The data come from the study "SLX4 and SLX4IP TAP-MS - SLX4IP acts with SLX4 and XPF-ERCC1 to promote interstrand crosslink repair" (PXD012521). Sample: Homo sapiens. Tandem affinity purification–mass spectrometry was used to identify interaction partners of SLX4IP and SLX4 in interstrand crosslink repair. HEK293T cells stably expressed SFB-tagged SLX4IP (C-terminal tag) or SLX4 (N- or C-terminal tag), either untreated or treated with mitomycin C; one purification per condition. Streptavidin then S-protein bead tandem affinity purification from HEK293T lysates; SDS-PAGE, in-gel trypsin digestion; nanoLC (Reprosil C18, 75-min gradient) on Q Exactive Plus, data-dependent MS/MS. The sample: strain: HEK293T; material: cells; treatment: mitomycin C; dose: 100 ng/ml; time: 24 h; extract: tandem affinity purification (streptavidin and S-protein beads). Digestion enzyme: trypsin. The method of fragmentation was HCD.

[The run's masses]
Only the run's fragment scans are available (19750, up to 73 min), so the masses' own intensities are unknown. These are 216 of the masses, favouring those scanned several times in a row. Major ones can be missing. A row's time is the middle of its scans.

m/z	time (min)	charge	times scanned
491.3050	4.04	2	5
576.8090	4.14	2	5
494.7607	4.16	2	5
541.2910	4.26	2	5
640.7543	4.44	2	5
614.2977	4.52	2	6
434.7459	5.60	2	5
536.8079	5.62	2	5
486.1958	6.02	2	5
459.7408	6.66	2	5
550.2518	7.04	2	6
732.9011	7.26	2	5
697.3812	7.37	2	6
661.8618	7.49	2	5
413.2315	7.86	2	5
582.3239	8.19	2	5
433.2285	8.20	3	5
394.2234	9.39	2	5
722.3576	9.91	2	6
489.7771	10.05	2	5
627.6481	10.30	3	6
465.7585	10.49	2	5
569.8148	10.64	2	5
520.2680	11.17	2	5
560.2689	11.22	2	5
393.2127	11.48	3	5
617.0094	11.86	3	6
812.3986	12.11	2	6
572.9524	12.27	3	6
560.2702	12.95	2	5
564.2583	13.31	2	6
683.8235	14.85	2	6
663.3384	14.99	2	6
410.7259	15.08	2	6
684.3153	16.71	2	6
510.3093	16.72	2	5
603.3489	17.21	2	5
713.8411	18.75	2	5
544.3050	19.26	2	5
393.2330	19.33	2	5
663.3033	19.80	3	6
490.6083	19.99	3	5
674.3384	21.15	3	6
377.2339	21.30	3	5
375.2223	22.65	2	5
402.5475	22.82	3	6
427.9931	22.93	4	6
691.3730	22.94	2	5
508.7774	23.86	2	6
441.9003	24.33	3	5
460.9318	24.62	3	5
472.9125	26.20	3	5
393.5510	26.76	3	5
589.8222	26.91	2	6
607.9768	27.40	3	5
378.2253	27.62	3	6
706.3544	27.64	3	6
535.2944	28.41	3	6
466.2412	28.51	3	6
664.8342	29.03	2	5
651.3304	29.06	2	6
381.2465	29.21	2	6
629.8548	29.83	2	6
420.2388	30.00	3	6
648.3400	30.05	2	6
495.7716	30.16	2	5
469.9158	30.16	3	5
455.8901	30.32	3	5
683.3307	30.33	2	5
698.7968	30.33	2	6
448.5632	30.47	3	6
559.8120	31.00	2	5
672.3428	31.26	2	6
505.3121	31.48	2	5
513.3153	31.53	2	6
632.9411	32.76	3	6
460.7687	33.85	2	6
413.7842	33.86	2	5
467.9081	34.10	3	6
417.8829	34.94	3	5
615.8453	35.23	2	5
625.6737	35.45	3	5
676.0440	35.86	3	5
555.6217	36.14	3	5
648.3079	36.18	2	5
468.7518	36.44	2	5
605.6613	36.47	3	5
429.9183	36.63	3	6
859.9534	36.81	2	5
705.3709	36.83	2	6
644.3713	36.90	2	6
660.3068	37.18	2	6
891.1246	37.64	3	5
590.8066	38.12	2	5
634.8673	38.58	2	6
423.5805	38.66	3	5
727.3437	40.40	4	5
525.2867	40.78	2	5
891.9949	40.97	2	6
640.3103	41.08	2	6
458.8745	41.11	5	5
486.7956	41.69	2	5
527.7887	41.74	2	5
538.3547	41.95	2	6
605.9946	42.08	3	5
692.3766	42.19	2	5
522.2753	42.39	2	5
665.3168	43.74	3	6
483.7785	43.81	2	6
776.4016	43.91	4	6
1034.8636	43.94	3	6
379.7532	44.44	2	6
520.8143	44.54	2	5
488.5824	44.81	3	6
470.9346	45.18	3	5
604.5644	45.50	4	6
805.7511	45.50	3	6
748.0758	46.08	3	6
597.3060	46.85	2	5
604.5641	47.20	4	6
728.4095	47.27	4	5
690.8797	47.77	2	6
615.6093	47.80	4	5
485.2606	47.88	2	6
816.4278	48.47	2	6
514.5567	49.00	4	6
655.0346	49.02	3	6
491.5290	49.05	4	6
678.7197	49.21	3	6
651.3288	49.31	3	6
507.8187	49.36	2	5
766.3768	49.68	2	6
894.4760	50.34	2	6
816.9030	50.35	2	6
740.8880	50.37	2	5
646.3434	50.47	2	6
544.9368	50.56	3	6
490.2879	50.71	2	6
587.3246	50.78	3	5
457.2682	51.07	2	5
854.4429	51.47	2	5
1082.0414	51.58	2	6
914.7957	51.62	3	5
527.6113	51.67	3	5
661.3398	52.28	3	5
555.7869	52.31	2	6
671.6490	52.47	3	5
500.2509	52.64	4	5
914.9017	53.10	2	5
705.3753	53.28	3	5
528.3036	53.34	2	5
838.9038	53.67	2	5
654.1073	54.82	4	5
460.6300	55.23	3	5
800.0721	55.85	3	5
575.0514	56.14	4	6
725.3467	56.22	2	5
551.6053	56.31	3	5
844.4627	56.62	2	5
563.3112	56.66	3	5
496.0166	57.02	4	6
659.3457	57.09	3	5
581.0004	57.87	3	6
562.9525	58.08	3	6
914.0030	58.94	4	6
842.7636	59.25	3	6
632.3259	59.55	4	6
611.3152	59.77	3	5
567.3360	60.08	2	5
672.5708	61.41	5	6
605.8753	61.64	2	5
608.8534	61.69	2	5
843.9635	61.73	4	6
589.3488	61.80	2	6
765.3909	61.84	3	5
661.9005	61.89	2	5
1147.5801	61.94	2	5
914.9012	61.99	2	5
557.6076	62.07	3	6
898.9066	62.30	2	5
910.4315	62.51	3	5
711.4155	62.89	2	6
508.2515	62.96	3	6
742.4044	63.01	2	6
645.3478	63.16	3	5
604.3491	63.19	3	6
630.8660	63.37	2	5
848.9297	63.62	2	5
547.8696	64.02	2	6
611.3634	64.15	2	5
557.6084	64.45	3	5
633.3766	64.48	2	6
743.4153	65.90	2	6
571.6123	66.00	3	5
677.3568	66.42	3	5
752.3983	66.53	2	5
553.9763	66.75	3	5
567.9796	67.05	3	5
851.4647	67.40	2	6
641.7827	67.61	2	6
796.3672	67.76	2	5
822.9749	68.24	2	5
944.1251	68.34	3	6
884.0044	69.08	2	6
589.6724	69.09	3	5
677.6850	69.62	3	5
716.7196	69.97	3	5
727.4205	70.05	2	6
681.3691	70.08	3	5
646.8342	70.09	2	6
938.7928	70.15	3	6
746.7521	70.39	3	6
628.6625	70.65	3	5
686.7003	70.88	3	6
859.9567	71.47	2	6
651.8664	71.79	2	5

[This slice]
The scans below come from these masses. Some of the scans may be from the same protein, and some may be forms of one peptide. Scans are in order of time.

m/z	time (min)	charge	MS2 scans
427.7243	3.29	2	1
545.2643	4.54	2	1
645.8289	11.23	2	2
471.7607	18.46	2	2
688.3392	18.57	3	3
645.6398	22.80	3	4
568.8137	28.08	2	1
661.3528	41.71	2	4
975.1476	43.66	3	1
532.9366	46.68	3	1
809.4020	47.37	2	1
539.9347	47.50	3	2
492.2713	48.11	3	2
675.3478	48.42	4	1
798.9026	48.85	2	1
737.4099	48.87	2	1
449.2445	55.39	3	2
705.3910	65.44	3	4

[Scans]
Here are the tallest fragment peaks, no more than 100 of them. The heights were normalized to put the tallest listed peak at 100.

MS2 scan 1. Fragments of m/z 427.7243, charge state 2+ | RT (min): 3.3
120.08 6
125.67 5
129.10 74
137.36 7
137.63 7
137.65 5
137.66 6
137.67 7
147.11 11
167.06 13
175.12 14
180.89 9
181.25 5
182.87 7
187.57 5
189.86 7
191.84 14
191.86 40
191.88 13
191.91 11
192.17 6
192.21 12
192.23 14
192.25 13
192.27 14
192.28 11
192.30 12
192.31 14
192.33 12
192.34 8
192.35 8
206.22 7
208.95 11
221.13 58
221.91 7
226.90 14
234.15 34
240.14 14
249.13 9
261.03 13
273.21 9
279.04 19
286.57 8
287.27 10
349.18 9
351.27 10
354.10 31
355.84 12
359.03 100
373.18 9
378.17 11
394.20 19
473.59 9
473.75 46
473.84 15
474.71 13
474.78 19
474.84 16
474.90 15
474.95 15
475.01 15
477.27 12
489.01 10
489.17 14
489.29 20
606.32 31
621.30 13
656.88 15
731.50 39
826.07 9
Match: TFEKDSK 90%
Protein: DNA repair endonuclease XPF (ERCC4, Q92889)
Peak labels: 147.11 y1, 234.15 y2, 349.18 y3, 477.27 y4, 606.32 y5, 249.13 b2, 378.17 b3, 621.30 b5, 129.10 y1-H2O, 221.13 a2, 120.08 imm F

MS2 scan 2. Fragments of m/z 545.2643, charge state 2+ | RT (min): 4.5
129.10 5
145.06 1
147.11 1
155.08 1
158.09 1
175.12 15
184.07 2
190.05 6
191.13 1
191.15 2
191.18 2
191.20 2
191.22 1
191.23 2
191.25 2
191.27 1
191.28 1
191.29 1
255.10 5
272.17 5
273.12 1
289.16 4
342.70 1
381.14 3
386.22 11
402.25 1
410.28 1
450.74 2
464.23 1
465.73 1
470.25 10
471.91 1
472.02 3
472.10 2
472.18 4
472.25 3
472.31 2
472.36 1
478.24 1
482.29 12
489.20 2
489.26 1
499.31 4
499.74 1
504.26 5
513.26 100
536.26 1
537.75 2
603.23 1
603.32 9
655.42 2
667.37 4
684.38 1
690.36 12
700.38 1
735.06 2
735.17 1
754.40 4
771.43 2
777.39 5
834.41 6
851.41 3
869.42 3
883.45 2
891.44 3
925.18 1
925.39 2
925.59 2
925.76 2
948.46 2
Match: (+42.01)-M(+15.99)ESGQPARR 99%
Protein: DNA repair endonuclease XPF (ERCC4, Q92889)
Peak labels: 175.12 y1, 499.31 y4, 342.70 y6(2+), 771.43 y7, 386.22 y7(2+), 450.74 y8(2+), 190.05 b1, 158.09 y1-NH3, 482.29 y4-NH3, 667.37 y6-NH3, 754.40 y7-NH3, 883.45 y8-NH3, 255.10 b2-CH4SO, 851.41 b8-CH4SO, 513.26 prec-CH4SO(2+), 536.26 prec-H2O(2+), 273.12 SGQ internal

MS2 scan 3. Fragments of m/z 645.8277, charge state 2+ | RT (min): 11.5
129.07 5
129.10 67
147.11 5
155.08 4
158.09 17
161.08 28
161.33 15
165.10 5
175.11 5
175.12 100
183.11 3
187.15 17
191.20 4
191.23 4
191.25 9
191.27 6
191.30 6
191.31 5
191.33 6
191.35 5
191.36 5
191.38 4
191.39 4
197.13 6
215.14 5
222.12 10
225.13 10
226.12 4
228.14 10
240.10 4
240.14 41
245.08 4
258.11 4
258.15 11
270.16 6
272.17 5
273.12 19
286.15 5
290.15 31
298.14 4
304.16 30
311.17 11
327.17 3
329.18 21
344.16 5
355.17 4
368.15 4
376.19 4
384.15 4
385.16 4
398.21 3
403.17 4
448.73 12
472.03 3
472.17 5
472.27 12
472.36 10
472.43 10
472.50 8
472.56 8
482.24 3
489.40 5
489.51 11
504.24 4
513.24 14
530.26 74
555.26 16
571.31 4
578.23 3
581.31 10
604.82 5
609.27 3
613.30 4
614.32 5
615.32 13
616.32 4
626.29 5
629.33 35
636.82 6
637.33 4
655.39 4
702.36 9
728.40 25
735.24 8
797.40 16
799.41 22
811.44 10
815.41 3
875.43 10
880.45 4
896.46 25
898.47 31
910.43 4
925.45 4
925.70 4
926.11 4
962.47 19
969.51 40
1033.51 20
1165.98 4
Match: EKASM(+15.99)VVPEER 99%
Protein: DNA repair endonuclease XPF (ERCC4, Q92889)
Peak labels: 175.12 y1, 304.16 y2, 530.26 y4, 629.33 y5, 728.40 y6, 875.43 y7, 962.47 y8, 1033.51 y9, 581.31 y10(2+), 258.15 b2, 329.18 b3, 158.09 y1-NH3, 286.15 y2-H2O, 513.24 y4-NH3, 811.44 y7-CH4SO, 898.47 y8-CH4SO, 969.51 y9-CH4SO, 240.14 b2-H2O, 311.17 b3-H2O, 398.21 b4-H2O, 273.12 b5-H2O(2+), 636.82 prec-H2O(2+), 197.13 VP internal

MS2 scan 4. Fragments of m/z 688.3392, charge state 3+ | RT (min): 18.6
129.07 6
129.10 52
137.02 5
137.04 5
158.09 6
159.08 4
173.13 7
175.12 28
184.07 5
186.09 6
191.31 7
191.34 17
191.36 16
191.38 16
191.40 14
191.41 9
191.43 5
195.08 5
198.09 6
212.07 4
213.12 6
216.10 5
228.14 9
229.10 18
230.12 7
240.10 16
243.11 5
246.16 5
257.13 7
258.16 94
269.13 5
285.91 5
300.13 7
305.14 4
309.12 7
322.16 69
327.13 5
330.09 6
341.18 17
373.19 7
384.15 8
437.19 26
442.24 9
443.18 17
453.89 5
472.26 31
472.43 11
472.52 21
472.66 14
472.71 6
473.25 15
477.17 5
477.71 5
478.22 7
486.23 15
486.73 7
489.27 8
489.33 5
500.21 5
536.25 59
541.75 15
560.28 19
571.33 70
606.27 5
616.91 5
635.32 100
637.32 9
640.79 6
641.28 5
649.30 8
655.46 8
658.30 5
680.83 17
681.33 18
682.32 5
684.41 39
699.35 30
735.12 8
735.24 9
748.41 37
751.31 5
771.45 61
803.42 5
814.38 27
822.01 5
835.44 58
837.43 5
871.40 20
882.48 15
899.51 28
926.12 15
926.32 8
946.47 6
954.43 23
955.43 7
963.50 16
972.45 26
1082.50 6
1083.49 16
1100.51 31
Match: KAGGQEQN(+0.98)GTQQSIVVDM(+15.99)R 99%
Protein: DNA repair endonuclease XPF (ERCC4, Q92889)
Peak labels: 175.12 y1, 322.16 y2, 437.19 y3, 536.25 y4, 635.32 y5, 748.41 y6, 835.44 y7, 963.50 y8, 442.24 b5, 699.35 b7, 814.38 b8, 871.40 b9, 972.45 b10, 486.73 b10(2+), 1100.51 b11, 658.30 b13(2+), 158.09 y1-NH3, 258.16 y2-CH4SO, 373.19 y3-CH4SO, 472.26 y4-CH4SO, 571.33 y5-CH4SO, 684.41 y6-CH4SO, 771.45 y7-CH4SO, 899.51 y8-CH4SO, 946.47 y8-NH3, 473.25 y8-H2O(2+), 681.33 b7-H2O, 682.32 b7-NH3, 954.43 b10-H2O, 955.43 b10-NH3, 1082.50 b11-H2O, 1083.49 b11-NH3, 541.75 b11-H2O(2+), 606.27 b12-NH3(2+), 649.30 b13-H2O(2+), 129.07 AG internal, 159.08 GT internal, 186.09 GQ internal, 198.09 QS-H2O internal, 216.10 QS internal, 230.12 TQ internal, 243.11 GGQ internal, 257.13 QQ internal

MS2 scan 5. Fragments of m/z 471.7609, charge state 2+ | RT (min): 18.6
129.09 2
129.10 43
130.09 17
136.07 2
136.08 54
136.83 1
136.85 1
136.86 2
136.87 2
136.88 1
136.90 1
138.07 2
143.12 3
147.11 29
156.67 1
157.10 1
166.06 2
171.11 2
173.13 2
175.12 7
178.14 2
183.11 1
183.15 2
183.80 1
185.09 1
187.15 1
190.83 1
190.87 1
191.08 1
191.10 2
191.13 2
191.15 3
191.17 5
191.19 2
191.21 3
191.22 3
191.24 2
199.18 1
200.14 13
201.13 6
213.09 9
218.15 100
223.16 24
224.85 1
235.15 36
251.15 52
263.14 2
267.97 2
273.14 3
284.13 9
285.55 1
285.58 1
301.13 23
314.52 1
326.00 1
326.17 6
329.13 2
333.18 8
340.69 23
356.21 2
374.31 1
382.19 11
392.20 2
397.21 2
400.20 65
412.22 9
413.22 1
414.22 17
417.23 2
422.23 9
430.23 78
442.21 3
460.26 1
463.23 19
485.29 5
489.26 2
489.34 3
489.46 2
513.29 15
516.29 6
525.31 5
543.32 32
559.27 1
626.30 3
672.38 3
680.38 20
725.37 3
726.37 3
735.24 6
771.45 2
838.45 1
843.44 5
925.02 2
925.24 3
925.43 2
Match: VYHLPDAK 99%
Protein: DNA repair endonuclease XPF (ERCC4, Q92889)
Peak labels: 147.11 y1, 218.15 y2, 333.18 y3, 430.23 y4, 543.32 y5, 680.38 y6, 340.69 y6(2+), 843.44 y7, 422.23 y7(2+), 263.14 b2, 400.20 b3, 513.29 b4, 725.37 b6, 129.10 y1-H2O, 130.09 y1-NH3, 200.14 y2-H2O, 201.13 y2-NH3, 412.22 y4-H2O, 525.31 y5-H2O, 413.22 y7-H2O(2+), 382.19 b3-H2O, 235.15 a2, 485.29 a4, 185.09 PD-CO internal, 213.09 PD internal, 223.16 HL-CO internal, 251.15 HL internal, 273.14 YH-CO internal, 284.13 PDA internal, 301.13 YH internal, 326.17 LPD internal, 397.21 LPDA internal, 414.22 YHL internal, 463.23 HLPD internal, 136.08 imm Y

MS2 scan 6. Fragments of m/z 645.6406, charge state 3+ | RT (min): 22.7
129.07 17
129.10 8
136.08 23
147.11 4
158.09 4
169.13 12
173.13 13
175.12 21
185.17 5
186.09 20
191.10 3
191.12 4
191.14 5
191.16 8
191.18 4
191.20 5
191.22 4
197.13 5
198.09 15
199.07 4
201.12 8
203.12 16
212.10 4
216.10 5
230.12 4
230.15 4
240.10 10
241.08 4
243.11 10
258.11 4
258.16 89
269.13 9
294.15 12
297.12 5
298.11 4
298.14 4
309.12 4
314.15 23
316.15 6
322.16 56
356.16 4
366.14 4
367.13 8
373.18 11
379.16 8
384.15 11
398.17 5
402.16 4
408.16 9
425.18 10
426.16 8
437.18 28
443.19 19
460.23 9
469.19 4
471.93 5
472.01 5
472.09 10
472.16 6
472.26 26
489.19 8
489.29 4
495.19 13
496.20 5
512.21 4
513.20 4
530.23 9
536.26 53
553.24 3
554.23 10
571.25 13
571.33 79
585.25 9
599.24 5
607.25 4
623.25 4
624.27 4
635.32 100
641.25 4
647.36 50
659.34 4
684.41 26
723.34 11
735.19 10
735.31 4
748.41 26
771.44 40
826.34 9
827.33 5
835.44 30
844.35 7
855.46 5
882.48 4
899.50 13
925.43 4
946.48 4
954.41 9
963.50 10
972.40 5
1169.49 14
Relative to scan 4, this peptide measures about 128.10 Da lighter. The peaks in common include scan 4's y1, y2, y3, y4, y5, y6, y7 and y8. Moved by the same mass: scan 4's b5 to 314.15 (b4 here), b7 to 571.25 (b6 here), b10 to 844.35 (b9 here), b11 to 972.40 (b10 here).
Match: AGGQEQN(+0.98)GTQQSIVVDM(+15.99)R 95%
Protein: DNA repair endonuclease XPF (ERCC4, Q92889)
Peak labels: 175.12 y1, 322.16 y2, 437.18 y3, 536.26 y4, 635.32 y5, 748.41 y6, 835.44 y7, 963.50 y8, 129.07 b2, 186.09 b3, 314.15 b4, 443.19 b5, 571.25 b6, 844.35 b9, 972.40 b10, 258.16 y2-CH4SO, 373.18 y3-CH4SO, 472.26 y4-CH4SO, 571.33 y5-CH4SO, 684.41 y6-CH4SO, 771.44 y7-CH4SO, 899.50 y8-CH4SO, 946.48 y8-NH3, 297.12 b4-NH3, 425.18 b5-H2O, 426.16 b5-NH3, 553.24 b6-H2O, 554.23 b6-NH3, 826.34 b9-H2O, 827.33 b9-NH3, 954.41 b10-H2O, 1169.49 b12-H2O, 158.09 a3, 243.11 GGQ internal

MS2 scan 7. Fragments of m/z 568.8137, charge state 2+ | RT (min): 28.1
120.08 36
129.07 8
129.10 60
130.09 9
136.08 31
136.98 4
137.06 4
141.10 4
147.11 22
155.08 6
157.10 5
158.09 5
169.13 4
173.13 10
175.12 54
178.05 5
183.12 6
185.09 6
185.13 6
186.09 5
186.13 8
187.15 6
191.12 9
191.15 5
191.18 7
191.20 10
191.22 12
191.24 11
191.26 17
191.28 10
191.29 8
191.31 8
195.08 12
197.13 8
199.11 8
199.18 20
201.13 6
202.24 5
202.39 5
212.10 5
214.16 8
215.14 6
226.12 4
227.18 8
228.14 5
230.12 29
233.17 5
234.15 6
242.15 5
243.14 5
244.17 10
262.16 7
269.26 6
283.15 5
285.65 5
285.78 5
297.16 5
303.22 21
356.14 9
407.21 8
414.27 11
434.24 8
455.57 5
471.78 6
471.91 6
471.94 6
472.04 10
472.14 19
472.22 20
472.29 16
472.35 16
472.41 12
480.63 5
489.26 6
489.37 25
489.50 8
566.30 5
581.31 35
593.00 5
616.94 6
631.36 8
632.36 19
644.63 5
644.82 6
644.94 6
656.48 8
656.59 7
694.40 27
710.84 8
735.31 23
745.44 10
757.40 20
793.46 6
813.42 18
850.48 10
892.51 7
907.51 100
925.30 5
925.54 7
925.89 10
Match: TQGGVIFATSR 99%
Protein: DNA repair endonuclease XPF (ERCC4, Q92889)
Peak labels: 175.12 y1, 262.16 y2, 434.24 y4, 581.31 y5, 694.40 y6, 793.46 y7, 850.48 y8, 907.51 y9, 230.12 b2, 158.09 y1-NH3, 212.10 b2-H2O, 757.40 b8-NH3, 120.08 imm F

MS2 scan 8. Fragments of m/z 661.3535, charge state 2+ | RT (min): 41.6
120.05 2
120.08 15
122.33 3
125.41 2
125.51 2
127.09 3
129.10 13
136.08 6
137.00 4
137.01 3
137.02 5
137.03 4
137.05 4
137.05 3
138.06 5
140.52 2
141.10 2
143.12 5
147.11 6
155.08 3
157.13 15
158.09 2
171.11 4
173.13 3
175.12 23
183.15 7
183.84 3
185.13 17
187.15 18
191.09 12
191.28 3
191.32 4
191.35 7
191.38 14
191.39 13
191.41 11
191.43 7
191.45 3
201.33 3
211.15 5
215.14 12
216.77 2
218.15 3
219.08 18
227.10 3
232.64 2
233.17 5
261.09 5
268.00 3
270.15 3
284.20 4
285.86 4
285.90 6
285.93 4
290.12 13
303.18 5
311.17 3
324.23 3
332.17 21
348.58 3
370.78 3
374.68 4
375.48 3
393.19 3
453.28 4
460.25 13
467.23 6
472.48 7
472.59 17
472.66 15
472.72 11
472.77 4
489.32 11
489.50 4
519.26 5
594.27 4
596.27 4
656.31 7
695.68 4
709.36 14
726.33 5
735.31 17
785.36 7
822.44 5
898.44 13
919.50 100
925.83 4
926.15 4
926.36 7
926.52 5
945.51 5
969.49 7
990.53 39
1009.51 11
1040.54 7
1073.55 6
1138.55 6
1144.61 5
Match: IAM(+15.99)APLLEYER 99%
Protein: DNA repair endonuclease XPF (ERCC4, Q92889)
Peak labels: 175.12 y1, 467.23 y3, 596.27 y4, 709.36 y5, 822.44 y6, 919.50 y7, 460.25 y7(2+), 990.53 y8, 185.13 b2, 332.17 b3, 158.09 y1-NH3, 1144.61 y10-CH4SO, 157.13 a2, 290.12 AM(+15.99)A internal, 324.23 PLL internal, 136.08 imm Y

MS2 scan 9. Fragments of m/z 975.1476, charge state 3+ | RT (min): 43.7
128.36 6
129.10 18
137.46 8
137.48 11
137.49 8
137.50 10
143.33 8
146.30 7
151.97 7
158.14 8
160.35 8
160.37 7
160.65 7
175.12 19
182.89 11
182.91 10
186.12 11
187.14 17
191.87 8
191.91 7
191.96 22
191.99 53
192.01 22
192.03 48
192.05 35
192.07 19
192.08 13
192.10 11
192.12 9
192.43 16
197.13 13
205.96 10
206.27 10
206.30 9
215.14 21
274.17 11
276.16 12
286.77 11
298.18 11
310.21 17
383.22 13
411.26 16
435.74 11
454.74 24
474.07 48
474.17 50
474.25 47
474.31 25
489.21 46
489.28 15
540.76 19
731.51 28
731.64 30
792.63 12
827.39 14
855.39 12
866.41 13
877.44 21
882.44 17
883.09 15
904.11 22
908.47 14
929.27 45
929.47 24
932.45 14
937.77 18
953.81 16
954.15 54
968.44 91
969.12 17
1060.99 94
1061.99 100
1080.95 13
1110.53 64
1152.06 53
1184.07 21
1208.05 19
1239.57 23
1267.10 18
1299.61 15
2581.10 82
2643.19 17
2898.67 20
Match: LTLTQM(+15.99)VGKPEELEEEGDVEEGYRR 90%
Protein: DNA repair endonuclease XPF (ERCC4, Q92889)
Peak labels: 175.12 y1, 276.16 y4(2+), 908.47 y7, 454.74 y7(2+), 540.76 y9(2+), 855.39 y14(2+), 968.44 y16(2+), 1060.99 y18(2+), 1110.53 y19(2+), 1184.07 y20(2+), 215.14 b2, 1152.06 y20-CH4SO(2+), 1239.57 y21-NH3(2+), 197.13 b2-H2O, 310.21 b3-H2O, 411.26 b4-H2O, 187.14 a2, 953.81 prec-CH4SO(3+)

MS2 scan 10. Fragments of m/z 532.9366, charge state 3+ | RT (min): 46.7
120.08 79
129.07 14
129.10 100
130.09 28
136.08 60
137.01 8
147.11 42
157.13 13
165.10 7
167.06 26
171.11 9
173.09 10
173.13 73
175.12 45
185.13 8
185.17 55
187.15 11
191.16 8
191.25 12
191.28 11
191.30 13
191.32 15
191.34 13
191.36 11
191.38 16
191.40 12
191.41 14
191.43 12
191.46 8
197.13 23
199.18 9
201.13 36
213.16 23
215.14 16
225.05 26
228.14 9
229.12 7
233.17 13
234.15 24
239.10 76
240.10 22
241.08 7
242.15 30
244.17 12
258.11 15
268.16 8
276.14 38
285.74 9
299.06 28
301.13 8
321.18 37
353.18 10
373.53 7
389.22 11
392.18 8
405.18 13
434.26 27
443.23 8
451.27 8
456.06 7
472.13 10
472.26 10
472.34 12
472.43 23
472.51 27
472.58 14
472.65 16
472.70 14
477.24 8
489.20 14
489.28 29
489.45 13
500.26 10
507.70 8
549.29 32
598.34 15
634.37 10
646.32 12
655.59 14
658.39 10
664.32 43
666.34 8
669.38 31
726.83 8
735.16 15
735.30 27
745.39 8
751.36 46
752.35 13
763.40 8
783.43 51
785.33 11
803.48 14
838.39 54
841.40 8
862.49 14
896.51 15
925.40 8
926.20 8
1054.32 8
Match: GALFQEISSN(+0.98)DISSK 99%
Protein: DNA repair endonuclease XPF (ERCC4, Q92889)
Peak labels: 147.11 y1, 234.15 y2, 321.18 y3, 434.26 y4, 549.29 y5, 664.32 y6, 751.36 y7, 838.39 y8, 129.07 b2, 242.15 b3, 389.22 b4, 646.32 b6, 129.10 y1-H2O, 130.09 y1-NH3, 500.26 b5-NH3, 405.18 FQE internal, 120.08 imm F

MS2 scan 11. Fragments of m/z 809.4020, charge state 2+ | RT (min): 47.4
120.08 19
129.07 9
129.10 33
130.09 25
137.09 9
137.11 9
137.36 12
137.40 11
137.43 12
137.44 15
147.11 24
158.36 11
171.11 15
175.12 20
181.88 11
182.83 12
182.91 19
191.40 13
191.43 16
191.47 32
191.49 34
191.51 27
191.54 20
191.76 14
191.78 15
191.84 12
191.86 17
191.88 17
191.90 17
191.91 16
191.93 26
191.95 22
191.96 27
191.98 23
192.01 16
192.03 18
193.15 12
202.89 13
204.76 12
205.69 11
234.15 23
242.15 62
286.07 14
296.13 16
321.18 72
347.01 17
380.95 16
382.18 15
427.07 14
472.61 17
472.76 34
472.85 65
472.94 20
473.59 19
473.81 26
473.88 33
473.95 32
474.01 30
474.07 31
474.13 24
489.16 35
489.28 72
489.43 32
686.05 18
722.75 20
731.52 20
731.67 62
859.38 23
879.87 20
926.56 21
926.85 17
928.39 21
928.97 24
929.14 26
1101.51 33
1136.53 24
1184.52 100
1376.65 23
Relative to scan 10, this peptide measures about 21.00 Da heavier. Shared peaks include that scan's b2, b3, y1, y2 and y3. Shifted by that mass: that scan's y8 to 859.38.
Match: GALFQEISSNDISSK and a sodium ion in place of a proton (+21.982 Da), position not fixed by the fragments 90%
Protein: DNA repair endonuclease XPF (ERCC4, Q92889)
Peak labels: 147.11 y1, 234.15 y2, 321.18 y3, 859.38 y8, 1101.51 y10, 1376.65 y12, 129.07 b2, 242.15 b3, 1184.52 b11, 129.10 y1-H2O, 130.09 y1-NH3, 120.08 imm F

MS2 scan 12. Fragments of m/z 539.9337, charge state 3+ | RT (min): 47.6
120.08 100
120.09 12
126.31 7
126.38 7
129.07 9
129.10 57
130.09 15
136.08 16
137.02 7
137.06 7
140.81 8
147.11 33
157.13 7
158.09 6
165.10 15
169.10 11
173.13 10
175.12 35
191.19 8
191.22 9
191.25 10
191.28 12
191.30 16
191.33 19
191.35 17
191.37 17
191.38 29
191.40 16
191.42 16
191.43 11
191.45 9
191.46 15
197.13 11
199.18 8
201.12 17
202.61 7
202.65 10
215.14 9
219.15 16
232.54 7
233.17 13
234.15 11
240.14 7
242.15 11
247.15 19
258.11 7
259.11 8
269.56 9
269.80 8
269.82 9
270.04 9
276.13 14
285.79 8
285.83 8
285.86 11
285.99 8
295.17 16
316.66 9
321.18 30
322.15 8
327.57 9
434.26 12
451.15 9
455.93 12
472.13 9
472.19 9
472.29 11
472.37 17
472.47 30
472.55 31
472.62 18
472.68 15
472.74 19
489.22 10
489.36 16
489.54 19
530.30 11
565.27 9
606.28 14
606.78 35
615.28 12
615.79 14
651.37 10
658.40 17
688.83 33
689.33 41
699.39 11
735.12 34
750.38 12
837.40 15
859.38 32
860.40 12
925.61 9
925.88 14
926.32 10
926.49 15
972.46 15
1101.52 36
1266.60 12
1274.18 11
Same neutral mass as scan 11, at another charge and at about the same time. The peaks in common include that scan's b2, b3, y1, y2, y3, y8 and y10.
Match: GALFQEISSNDISSK, carrying a sodium ion in place of a proton (+21.982 Da) at an undetermined site 90%
Protein: DNA repair endonuclease XPF (ERCC4, Q92889)
Peak labels: 147.11 y1, 234.15 y2, 321.18 y3, 434.26 y4, 859.38 y8, 972.46 y9, 1101.52 y10, 615.28 y11(2+), 688.83 y12(2+), 129.07 b2, 242.15 b3, 129.10 y1-H2O, 130.09 y1-NH3, 606.28 y11-H2O(2+), 606.78 y11-NH3(2+), 120.08 imm F, 615.79 y11(2+)+i, 689.33 y12(2+)+i

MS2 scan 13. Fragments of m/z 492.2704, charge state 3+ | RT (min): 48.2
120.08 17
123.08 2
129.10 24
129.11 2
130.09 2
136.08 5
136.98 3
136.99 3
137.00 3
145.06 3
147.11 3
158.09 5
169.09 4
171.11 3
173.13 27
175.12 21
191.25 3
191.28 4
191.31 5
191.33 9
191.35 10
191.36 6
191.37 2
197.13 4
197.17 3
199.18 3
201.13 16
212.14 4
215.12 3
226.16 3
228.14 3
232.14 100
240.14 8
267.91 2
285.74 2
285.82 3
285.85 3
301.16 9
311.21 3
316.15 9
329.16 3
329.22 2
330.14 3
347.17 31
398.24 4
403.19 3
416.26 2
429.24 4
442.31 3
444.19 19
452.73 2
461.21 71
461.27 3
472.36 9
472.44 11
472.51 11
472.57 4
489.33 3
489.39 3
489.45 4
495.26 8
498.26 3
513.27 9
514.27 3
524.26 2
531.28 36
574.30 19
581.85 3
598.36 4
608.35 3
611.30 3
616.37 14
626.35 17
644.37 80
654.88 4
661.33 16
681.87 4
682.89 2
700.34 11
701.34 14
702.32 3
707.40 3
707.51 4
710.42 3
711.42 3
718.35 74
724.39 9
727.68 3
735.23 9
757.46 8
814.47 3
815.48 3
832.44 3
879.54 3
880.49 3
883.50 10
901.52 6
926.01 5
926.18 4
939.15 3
Match: KSISDLIGSLNN(+0.98)GR 99%
Protein: DNA repair endonuclease XPF (ERCC4, Q92889)
Peak labels: 175.12 y1, 232.14 y2, 347.17 y3, 461.21 y4, 574.30 y5, 661.33 y6, 718.35 y7, 329.22 b3, 416.26 b4, 531.28 b5, 644.37 b6, 757.46 b7, 814.47 b8, 158.09 y1-NH3, 215.12 y2-NH3, 329.16 y3-H2O, 330.14 y3-NH3, 444.19 y4-NH3, 700.34 y7-H2O, 311.21 b3-H2O, 398.24 b4-H2O, 513.27 b5-H2O, 626.35 b6-H2O, 883.50 b9-H2O, 616.37 a6, 145.06 GS internal, 171.11 IG internal, 173.13 SI-CO internal, 201.13 SI internal, 228.14 LN internal, 316.15 ISD internal, 429.24 ISDL internal

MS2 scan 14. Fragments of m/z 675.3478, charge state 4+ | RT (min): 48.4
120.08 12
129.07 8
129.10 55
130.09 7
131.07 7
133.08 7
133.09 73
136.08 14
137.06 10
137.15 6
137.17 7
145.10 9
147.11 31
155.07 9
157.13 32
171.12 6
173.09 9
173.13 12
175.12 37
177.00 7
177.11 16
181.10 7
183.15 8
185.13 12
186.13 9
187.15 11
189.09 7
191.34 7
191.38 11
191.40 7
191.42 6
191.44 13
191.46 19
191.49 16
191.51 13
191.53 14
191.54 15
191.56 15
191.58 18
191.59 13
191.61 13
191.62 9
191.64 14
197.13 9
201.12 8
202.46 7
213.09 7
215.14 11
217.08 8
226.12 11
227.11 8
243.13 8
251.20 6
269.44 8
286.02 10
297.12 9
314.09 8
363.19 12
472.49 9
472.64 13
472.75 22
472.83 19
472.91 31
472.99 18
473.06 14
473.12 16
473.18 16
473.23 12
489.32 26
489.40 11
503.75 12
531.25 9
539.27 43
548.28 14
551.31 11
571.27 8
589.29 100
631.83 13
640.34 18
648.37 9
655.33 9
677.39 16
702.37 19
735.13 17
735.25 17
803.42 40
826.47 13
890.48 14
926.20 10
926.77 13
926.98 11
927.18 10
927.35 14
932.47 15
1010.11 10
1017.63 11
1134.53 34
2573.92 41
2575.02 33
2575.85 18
Match: QSKPQPDAATALAITADSETLPESEK 90%
Protein: DNA repair endonuclease XPF (ERCC4, Q92889)
Peak labels: 147.11 y1, 363.19 y3, 589.29 y5, 702.37 y6, 803.42 y7, 932.47 y8, 1134.53 y10, 548.28 b11(2+), 640.34 b13(2+), 129.10 y1-H2O, 130.09 y1-NH3, 173.09 y3-H2O(2+), 503.75 b10-H2O(2+), 539.27 b11-H2O(2+), 631.83 b13-NH3(2+)

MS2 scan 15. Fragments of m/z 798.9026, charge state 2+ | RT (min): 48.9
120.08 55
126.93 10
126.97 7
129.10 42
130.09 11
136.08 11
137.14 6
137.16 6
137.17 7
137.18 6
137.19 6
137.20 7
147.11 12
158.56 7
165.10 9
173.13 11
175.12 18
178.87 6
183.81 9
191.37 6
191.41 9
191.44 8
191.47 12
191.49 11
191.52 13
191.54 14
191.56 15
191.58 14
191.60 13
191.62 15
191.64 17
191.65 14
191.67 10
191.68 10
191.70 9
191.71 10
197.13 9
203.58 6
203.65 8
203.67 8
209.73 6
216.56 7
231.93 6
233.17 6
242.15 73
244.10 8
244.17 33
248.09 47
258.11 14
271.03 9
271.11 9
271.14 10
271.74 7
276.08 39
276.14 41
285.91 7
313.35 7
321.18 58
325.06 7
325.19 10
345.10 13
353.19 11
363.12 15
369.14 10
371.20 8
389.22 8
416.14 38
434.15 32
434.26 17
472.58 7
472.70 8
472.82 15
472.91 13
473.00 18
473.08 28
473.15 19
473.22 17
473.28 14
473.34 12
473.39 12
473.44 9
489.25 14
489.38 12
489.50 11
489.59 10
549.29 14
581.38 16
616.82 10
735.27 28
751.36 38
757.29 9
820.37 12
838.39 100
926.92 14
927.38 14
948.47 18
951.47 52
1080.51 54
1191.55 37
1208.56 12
Same neutral mass as scan 10, in a different charge state, but 2 min later. Shared peaks include that scan's b3, b4, y1, y3, y4, y5, y7 and y8.
Match: GALFQEISSN(+0.98)DISSK 98%
Protein: DNA repair endonuclease XPF (ERCC4, Q92889)
Peak labels: 147.11 y1, 321.18 y3, 434.26 y4, 549.29 y5, 751.36 y7, 838.39 y8, 951.47 y9, 1080.51 y10, 1208.56 y11, 242.15 b3, 389.22 b4, 129.10 y1-H2O, 130.09 y1-NH3, 820.37 y8-H2O, 1191.55 y11-NH3, 120.08 imm F

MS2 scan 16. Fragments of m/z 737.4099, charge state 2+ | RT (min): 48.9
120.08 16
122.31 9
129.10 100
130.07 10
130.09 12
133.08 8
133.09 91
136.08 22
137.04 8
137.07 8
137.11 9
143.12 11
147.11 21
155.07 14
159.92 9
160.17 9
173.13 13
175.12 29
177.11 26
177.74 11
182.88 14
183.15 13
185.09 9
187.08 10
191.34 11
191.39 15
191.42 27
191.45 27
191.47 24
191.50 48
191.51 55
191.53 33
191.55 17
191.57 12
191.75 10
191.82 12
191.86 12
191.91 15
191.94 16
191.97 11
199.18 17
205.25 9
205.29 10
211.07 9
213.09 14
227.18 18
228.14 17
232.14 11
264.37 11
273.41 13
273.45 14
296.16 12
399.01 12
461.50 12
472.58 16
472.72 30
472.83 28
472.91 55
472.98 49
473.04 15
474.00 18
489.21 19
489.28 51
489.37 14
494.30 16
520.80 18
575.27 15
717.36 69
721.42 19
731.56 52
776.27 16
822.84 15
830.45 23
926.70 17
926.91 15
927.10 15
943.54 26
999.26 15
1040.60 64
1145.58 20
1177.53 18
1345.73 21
Compared with scan 13, this peptide measures about 0.98 Da lighter. The peaks in common include that scan's y1 and y2. Moved by the same mass: scan 13's y7 to 717.36.
Match: KSISDLIGSLNNGR 90%
Protein: DNA repair endonuclease XPF (ERCC4, Q92889)
Peak labels: 175.12 y1, 232.14 y2, 717.36 y7, 830.45 y8, 943.54 y9, 1145.58 y11, 1345.73 y13

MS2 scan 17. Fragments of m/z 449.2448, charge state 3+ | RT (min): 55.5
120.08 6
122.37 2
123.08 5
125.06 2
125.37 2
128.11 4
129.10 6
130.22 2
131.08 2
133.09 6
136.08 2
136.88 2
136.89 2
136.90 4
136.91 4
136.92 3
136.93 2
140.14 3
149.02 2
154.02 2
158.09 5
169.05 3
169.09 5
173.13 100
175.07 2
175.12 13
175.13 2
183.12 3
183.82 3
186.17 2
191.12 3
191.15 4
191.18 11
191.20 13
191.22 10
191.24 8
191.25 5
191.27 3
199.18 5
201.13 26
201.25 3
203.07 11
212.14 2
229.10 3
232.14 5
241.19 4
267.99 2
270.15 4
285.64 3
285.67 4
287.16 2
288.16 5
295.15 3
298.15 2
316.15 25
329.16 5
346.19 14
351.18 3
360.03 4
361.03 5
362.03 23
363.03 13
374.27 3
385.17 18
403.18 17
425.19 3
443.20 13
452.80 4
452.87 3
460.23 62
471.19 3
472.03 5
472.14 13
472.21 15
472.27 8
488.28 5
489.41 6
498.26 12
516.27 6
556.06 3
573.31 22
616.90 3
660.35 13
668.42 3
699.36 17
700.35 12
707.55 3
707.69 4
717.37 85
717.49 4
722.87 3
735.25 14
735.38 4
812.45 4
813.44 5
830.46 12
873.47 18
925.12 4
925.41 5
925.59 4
Compared with scan 16, the neutral mass is about 128.09 Da lighter. Recurring here: scan 16's y1, y2, y7 and y8.
Match: SISDLIGSLNNGR 99%
Protein: DNA repair endonuclease XPF (ERCC4, Q92889)
Peak labels: 175.12 y1, 232.14 y2, 346.19 y3, 460.23 y4, 573.31 y5, 287.16 y5(2+), 660.35 y6, 717.37 y7, 830.46 y8, 472.27 y9(2+), 201.13 b2, 288.16 b3, 403.18 b4, 516.27 b5, 158.09 y1-NH3, 329.16 y3-NH3, 443.20 y4-NH3, 699.36 y7-H2O, 700.35 y7-NH3, 812.45 y8-H2O, 183.12 b2-H2O, 270.15 b3-H2O, 385.17 b4-H2O, 498.26 b5-H2O, 173.13 a2, 488.28 a5, 175.07 SD-CO internal, 203.07 SD internal, 229.10 NN internal, 316.15 ISD internal

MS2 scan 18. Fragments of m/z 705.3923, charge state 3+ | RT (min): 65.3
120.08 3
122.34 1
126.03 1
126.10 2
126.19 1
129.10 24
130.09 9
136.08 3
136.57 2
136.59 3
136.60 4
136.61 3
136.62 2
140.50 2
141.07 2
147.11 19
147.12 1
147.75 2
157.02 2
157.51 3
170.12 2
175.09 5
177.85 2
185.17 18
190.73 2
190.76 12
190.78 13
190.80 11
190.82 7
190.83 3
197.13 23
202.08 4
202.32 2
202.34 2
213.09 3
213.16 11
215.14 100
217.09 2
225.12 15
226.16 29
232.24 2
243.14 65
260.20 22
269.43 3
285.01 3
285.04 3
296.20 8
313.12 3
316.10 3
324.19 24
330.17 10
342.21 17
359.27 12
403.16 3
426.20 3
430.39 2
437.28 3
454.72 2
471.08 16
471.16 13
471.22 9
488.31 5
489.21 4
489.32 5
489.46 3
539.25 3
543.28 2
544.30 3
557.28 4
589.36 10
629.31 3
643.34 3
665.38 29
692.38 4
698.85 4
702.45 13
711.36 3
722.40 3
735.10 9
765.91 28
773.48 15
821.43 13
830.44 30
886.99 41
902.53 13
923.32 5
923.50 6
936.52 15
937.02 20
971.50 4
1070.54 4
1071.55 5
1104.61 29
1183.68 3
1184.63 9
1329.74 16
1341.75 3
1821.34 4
Match: ELVLESNPKW(+15.99)EALTEVLK 90%
Protein: DNA repair endonuclease XPF (ERCC4, Q92889)
Peak labels: 147.11 y1, 260.20 y2, 359.27 y3, 488.31 y4, 589.36 y5, 702.45 y6, 773.48 y7, 902.53 y8, 1104.61 y9, 1329.74 y11, 665.38 y11(2+), 722.40 y12(2+), 765.91 y13(2+), 830.44 y14(2+), 886.99 y15(2+), 936.52 y16(2+), 243.14 b2, 342.21 b3, 129.10 y1-H2O, 130.09 y1-NH3, 544.30 y9-NH3(2+), 821.43 y14-H2O(2+), 225.12 b2-H2O, 324.19 b3-H2O, 437.28 b4-H2O, 215.14 a2, 185.17 LV-CO internal, 202.08 SN internal, 213.16 LV internal, 217.09 ES internal, 226.16 PK internal, 330.17 LES internal, 403.16 W(+15.99)EA internal, 557.28 PKW(+15.99)E internal, 937.02 y16(2+)+i

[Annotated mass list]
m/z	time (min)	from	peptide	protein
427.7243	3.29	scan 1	TFEKDSK	ERCC4
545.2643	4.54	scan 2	(+42.01)-M(+15.99)ESGQPARR	ERCC4
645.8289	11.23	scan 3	EKASM(+15.99)VVPEER	ERCC4
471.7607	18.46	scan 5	VYHLPDAK	ERCC4
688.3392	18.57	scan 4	KAGGQEQN(+0.98)GTQQSIVVDM(+15.99)R	ERCC4
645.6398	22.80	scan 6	AGGQEQN(+0.98)GTQQSIVVDM(+15.99)R	ERCC4
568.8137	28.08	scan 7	TQGGVIFATSR	ERCC4
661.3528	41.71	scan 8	IAM(+15.99)APLLEYER	ERCC4
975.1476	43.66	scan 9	LTLTQM(+15.99)VGKPEELEEEGDVEEGYRR	ERCC4
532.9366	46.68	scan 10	GALFQEISSN(+0.98)DISSK	ERCC4
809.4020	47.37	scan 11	GALFQEISSNDISSK and a sodium ion in place of a proton (+21.982 Da), position not fixed by the fragments	ERCC4
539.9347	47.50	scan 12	GALFQEISSNDISSK with a sodium ion in place of a proton (+21.982 Da) (unlocalised)	ERCC4
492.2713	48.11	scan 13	KSISDLIGSLNN(+0.98)GR	ERCC4
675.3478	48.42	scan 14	QSKPQPDAATALAITADSETLPESEK	ERCC4
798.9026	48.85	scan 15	GALFQEISSN(+0.98)DISSK	ERCC4
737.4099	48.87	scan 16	KSISDLIGSLNNGR	ERCC4
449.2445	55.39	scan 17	SISDLIGSLNNGR	ERCC4
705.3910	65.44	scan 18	ELVLESNPKW(+15.99)EALTEVLK	ERCC4

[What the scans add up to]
- Scans 1, 2, 3, 4, 5, 6, 7, 8, 9, 10, 11, 12, 13, 14, 15, 16, 17 and 18: 14 peptides of DNA repair endonuclease XPF (ERCC4, Q92889). These scans cover residues 1-20, 102-112, 343-350, 372-389, 439-445, 492-516, 636-646, 671-689, 727-740, 773-787 and 818-843 of its 916 residues.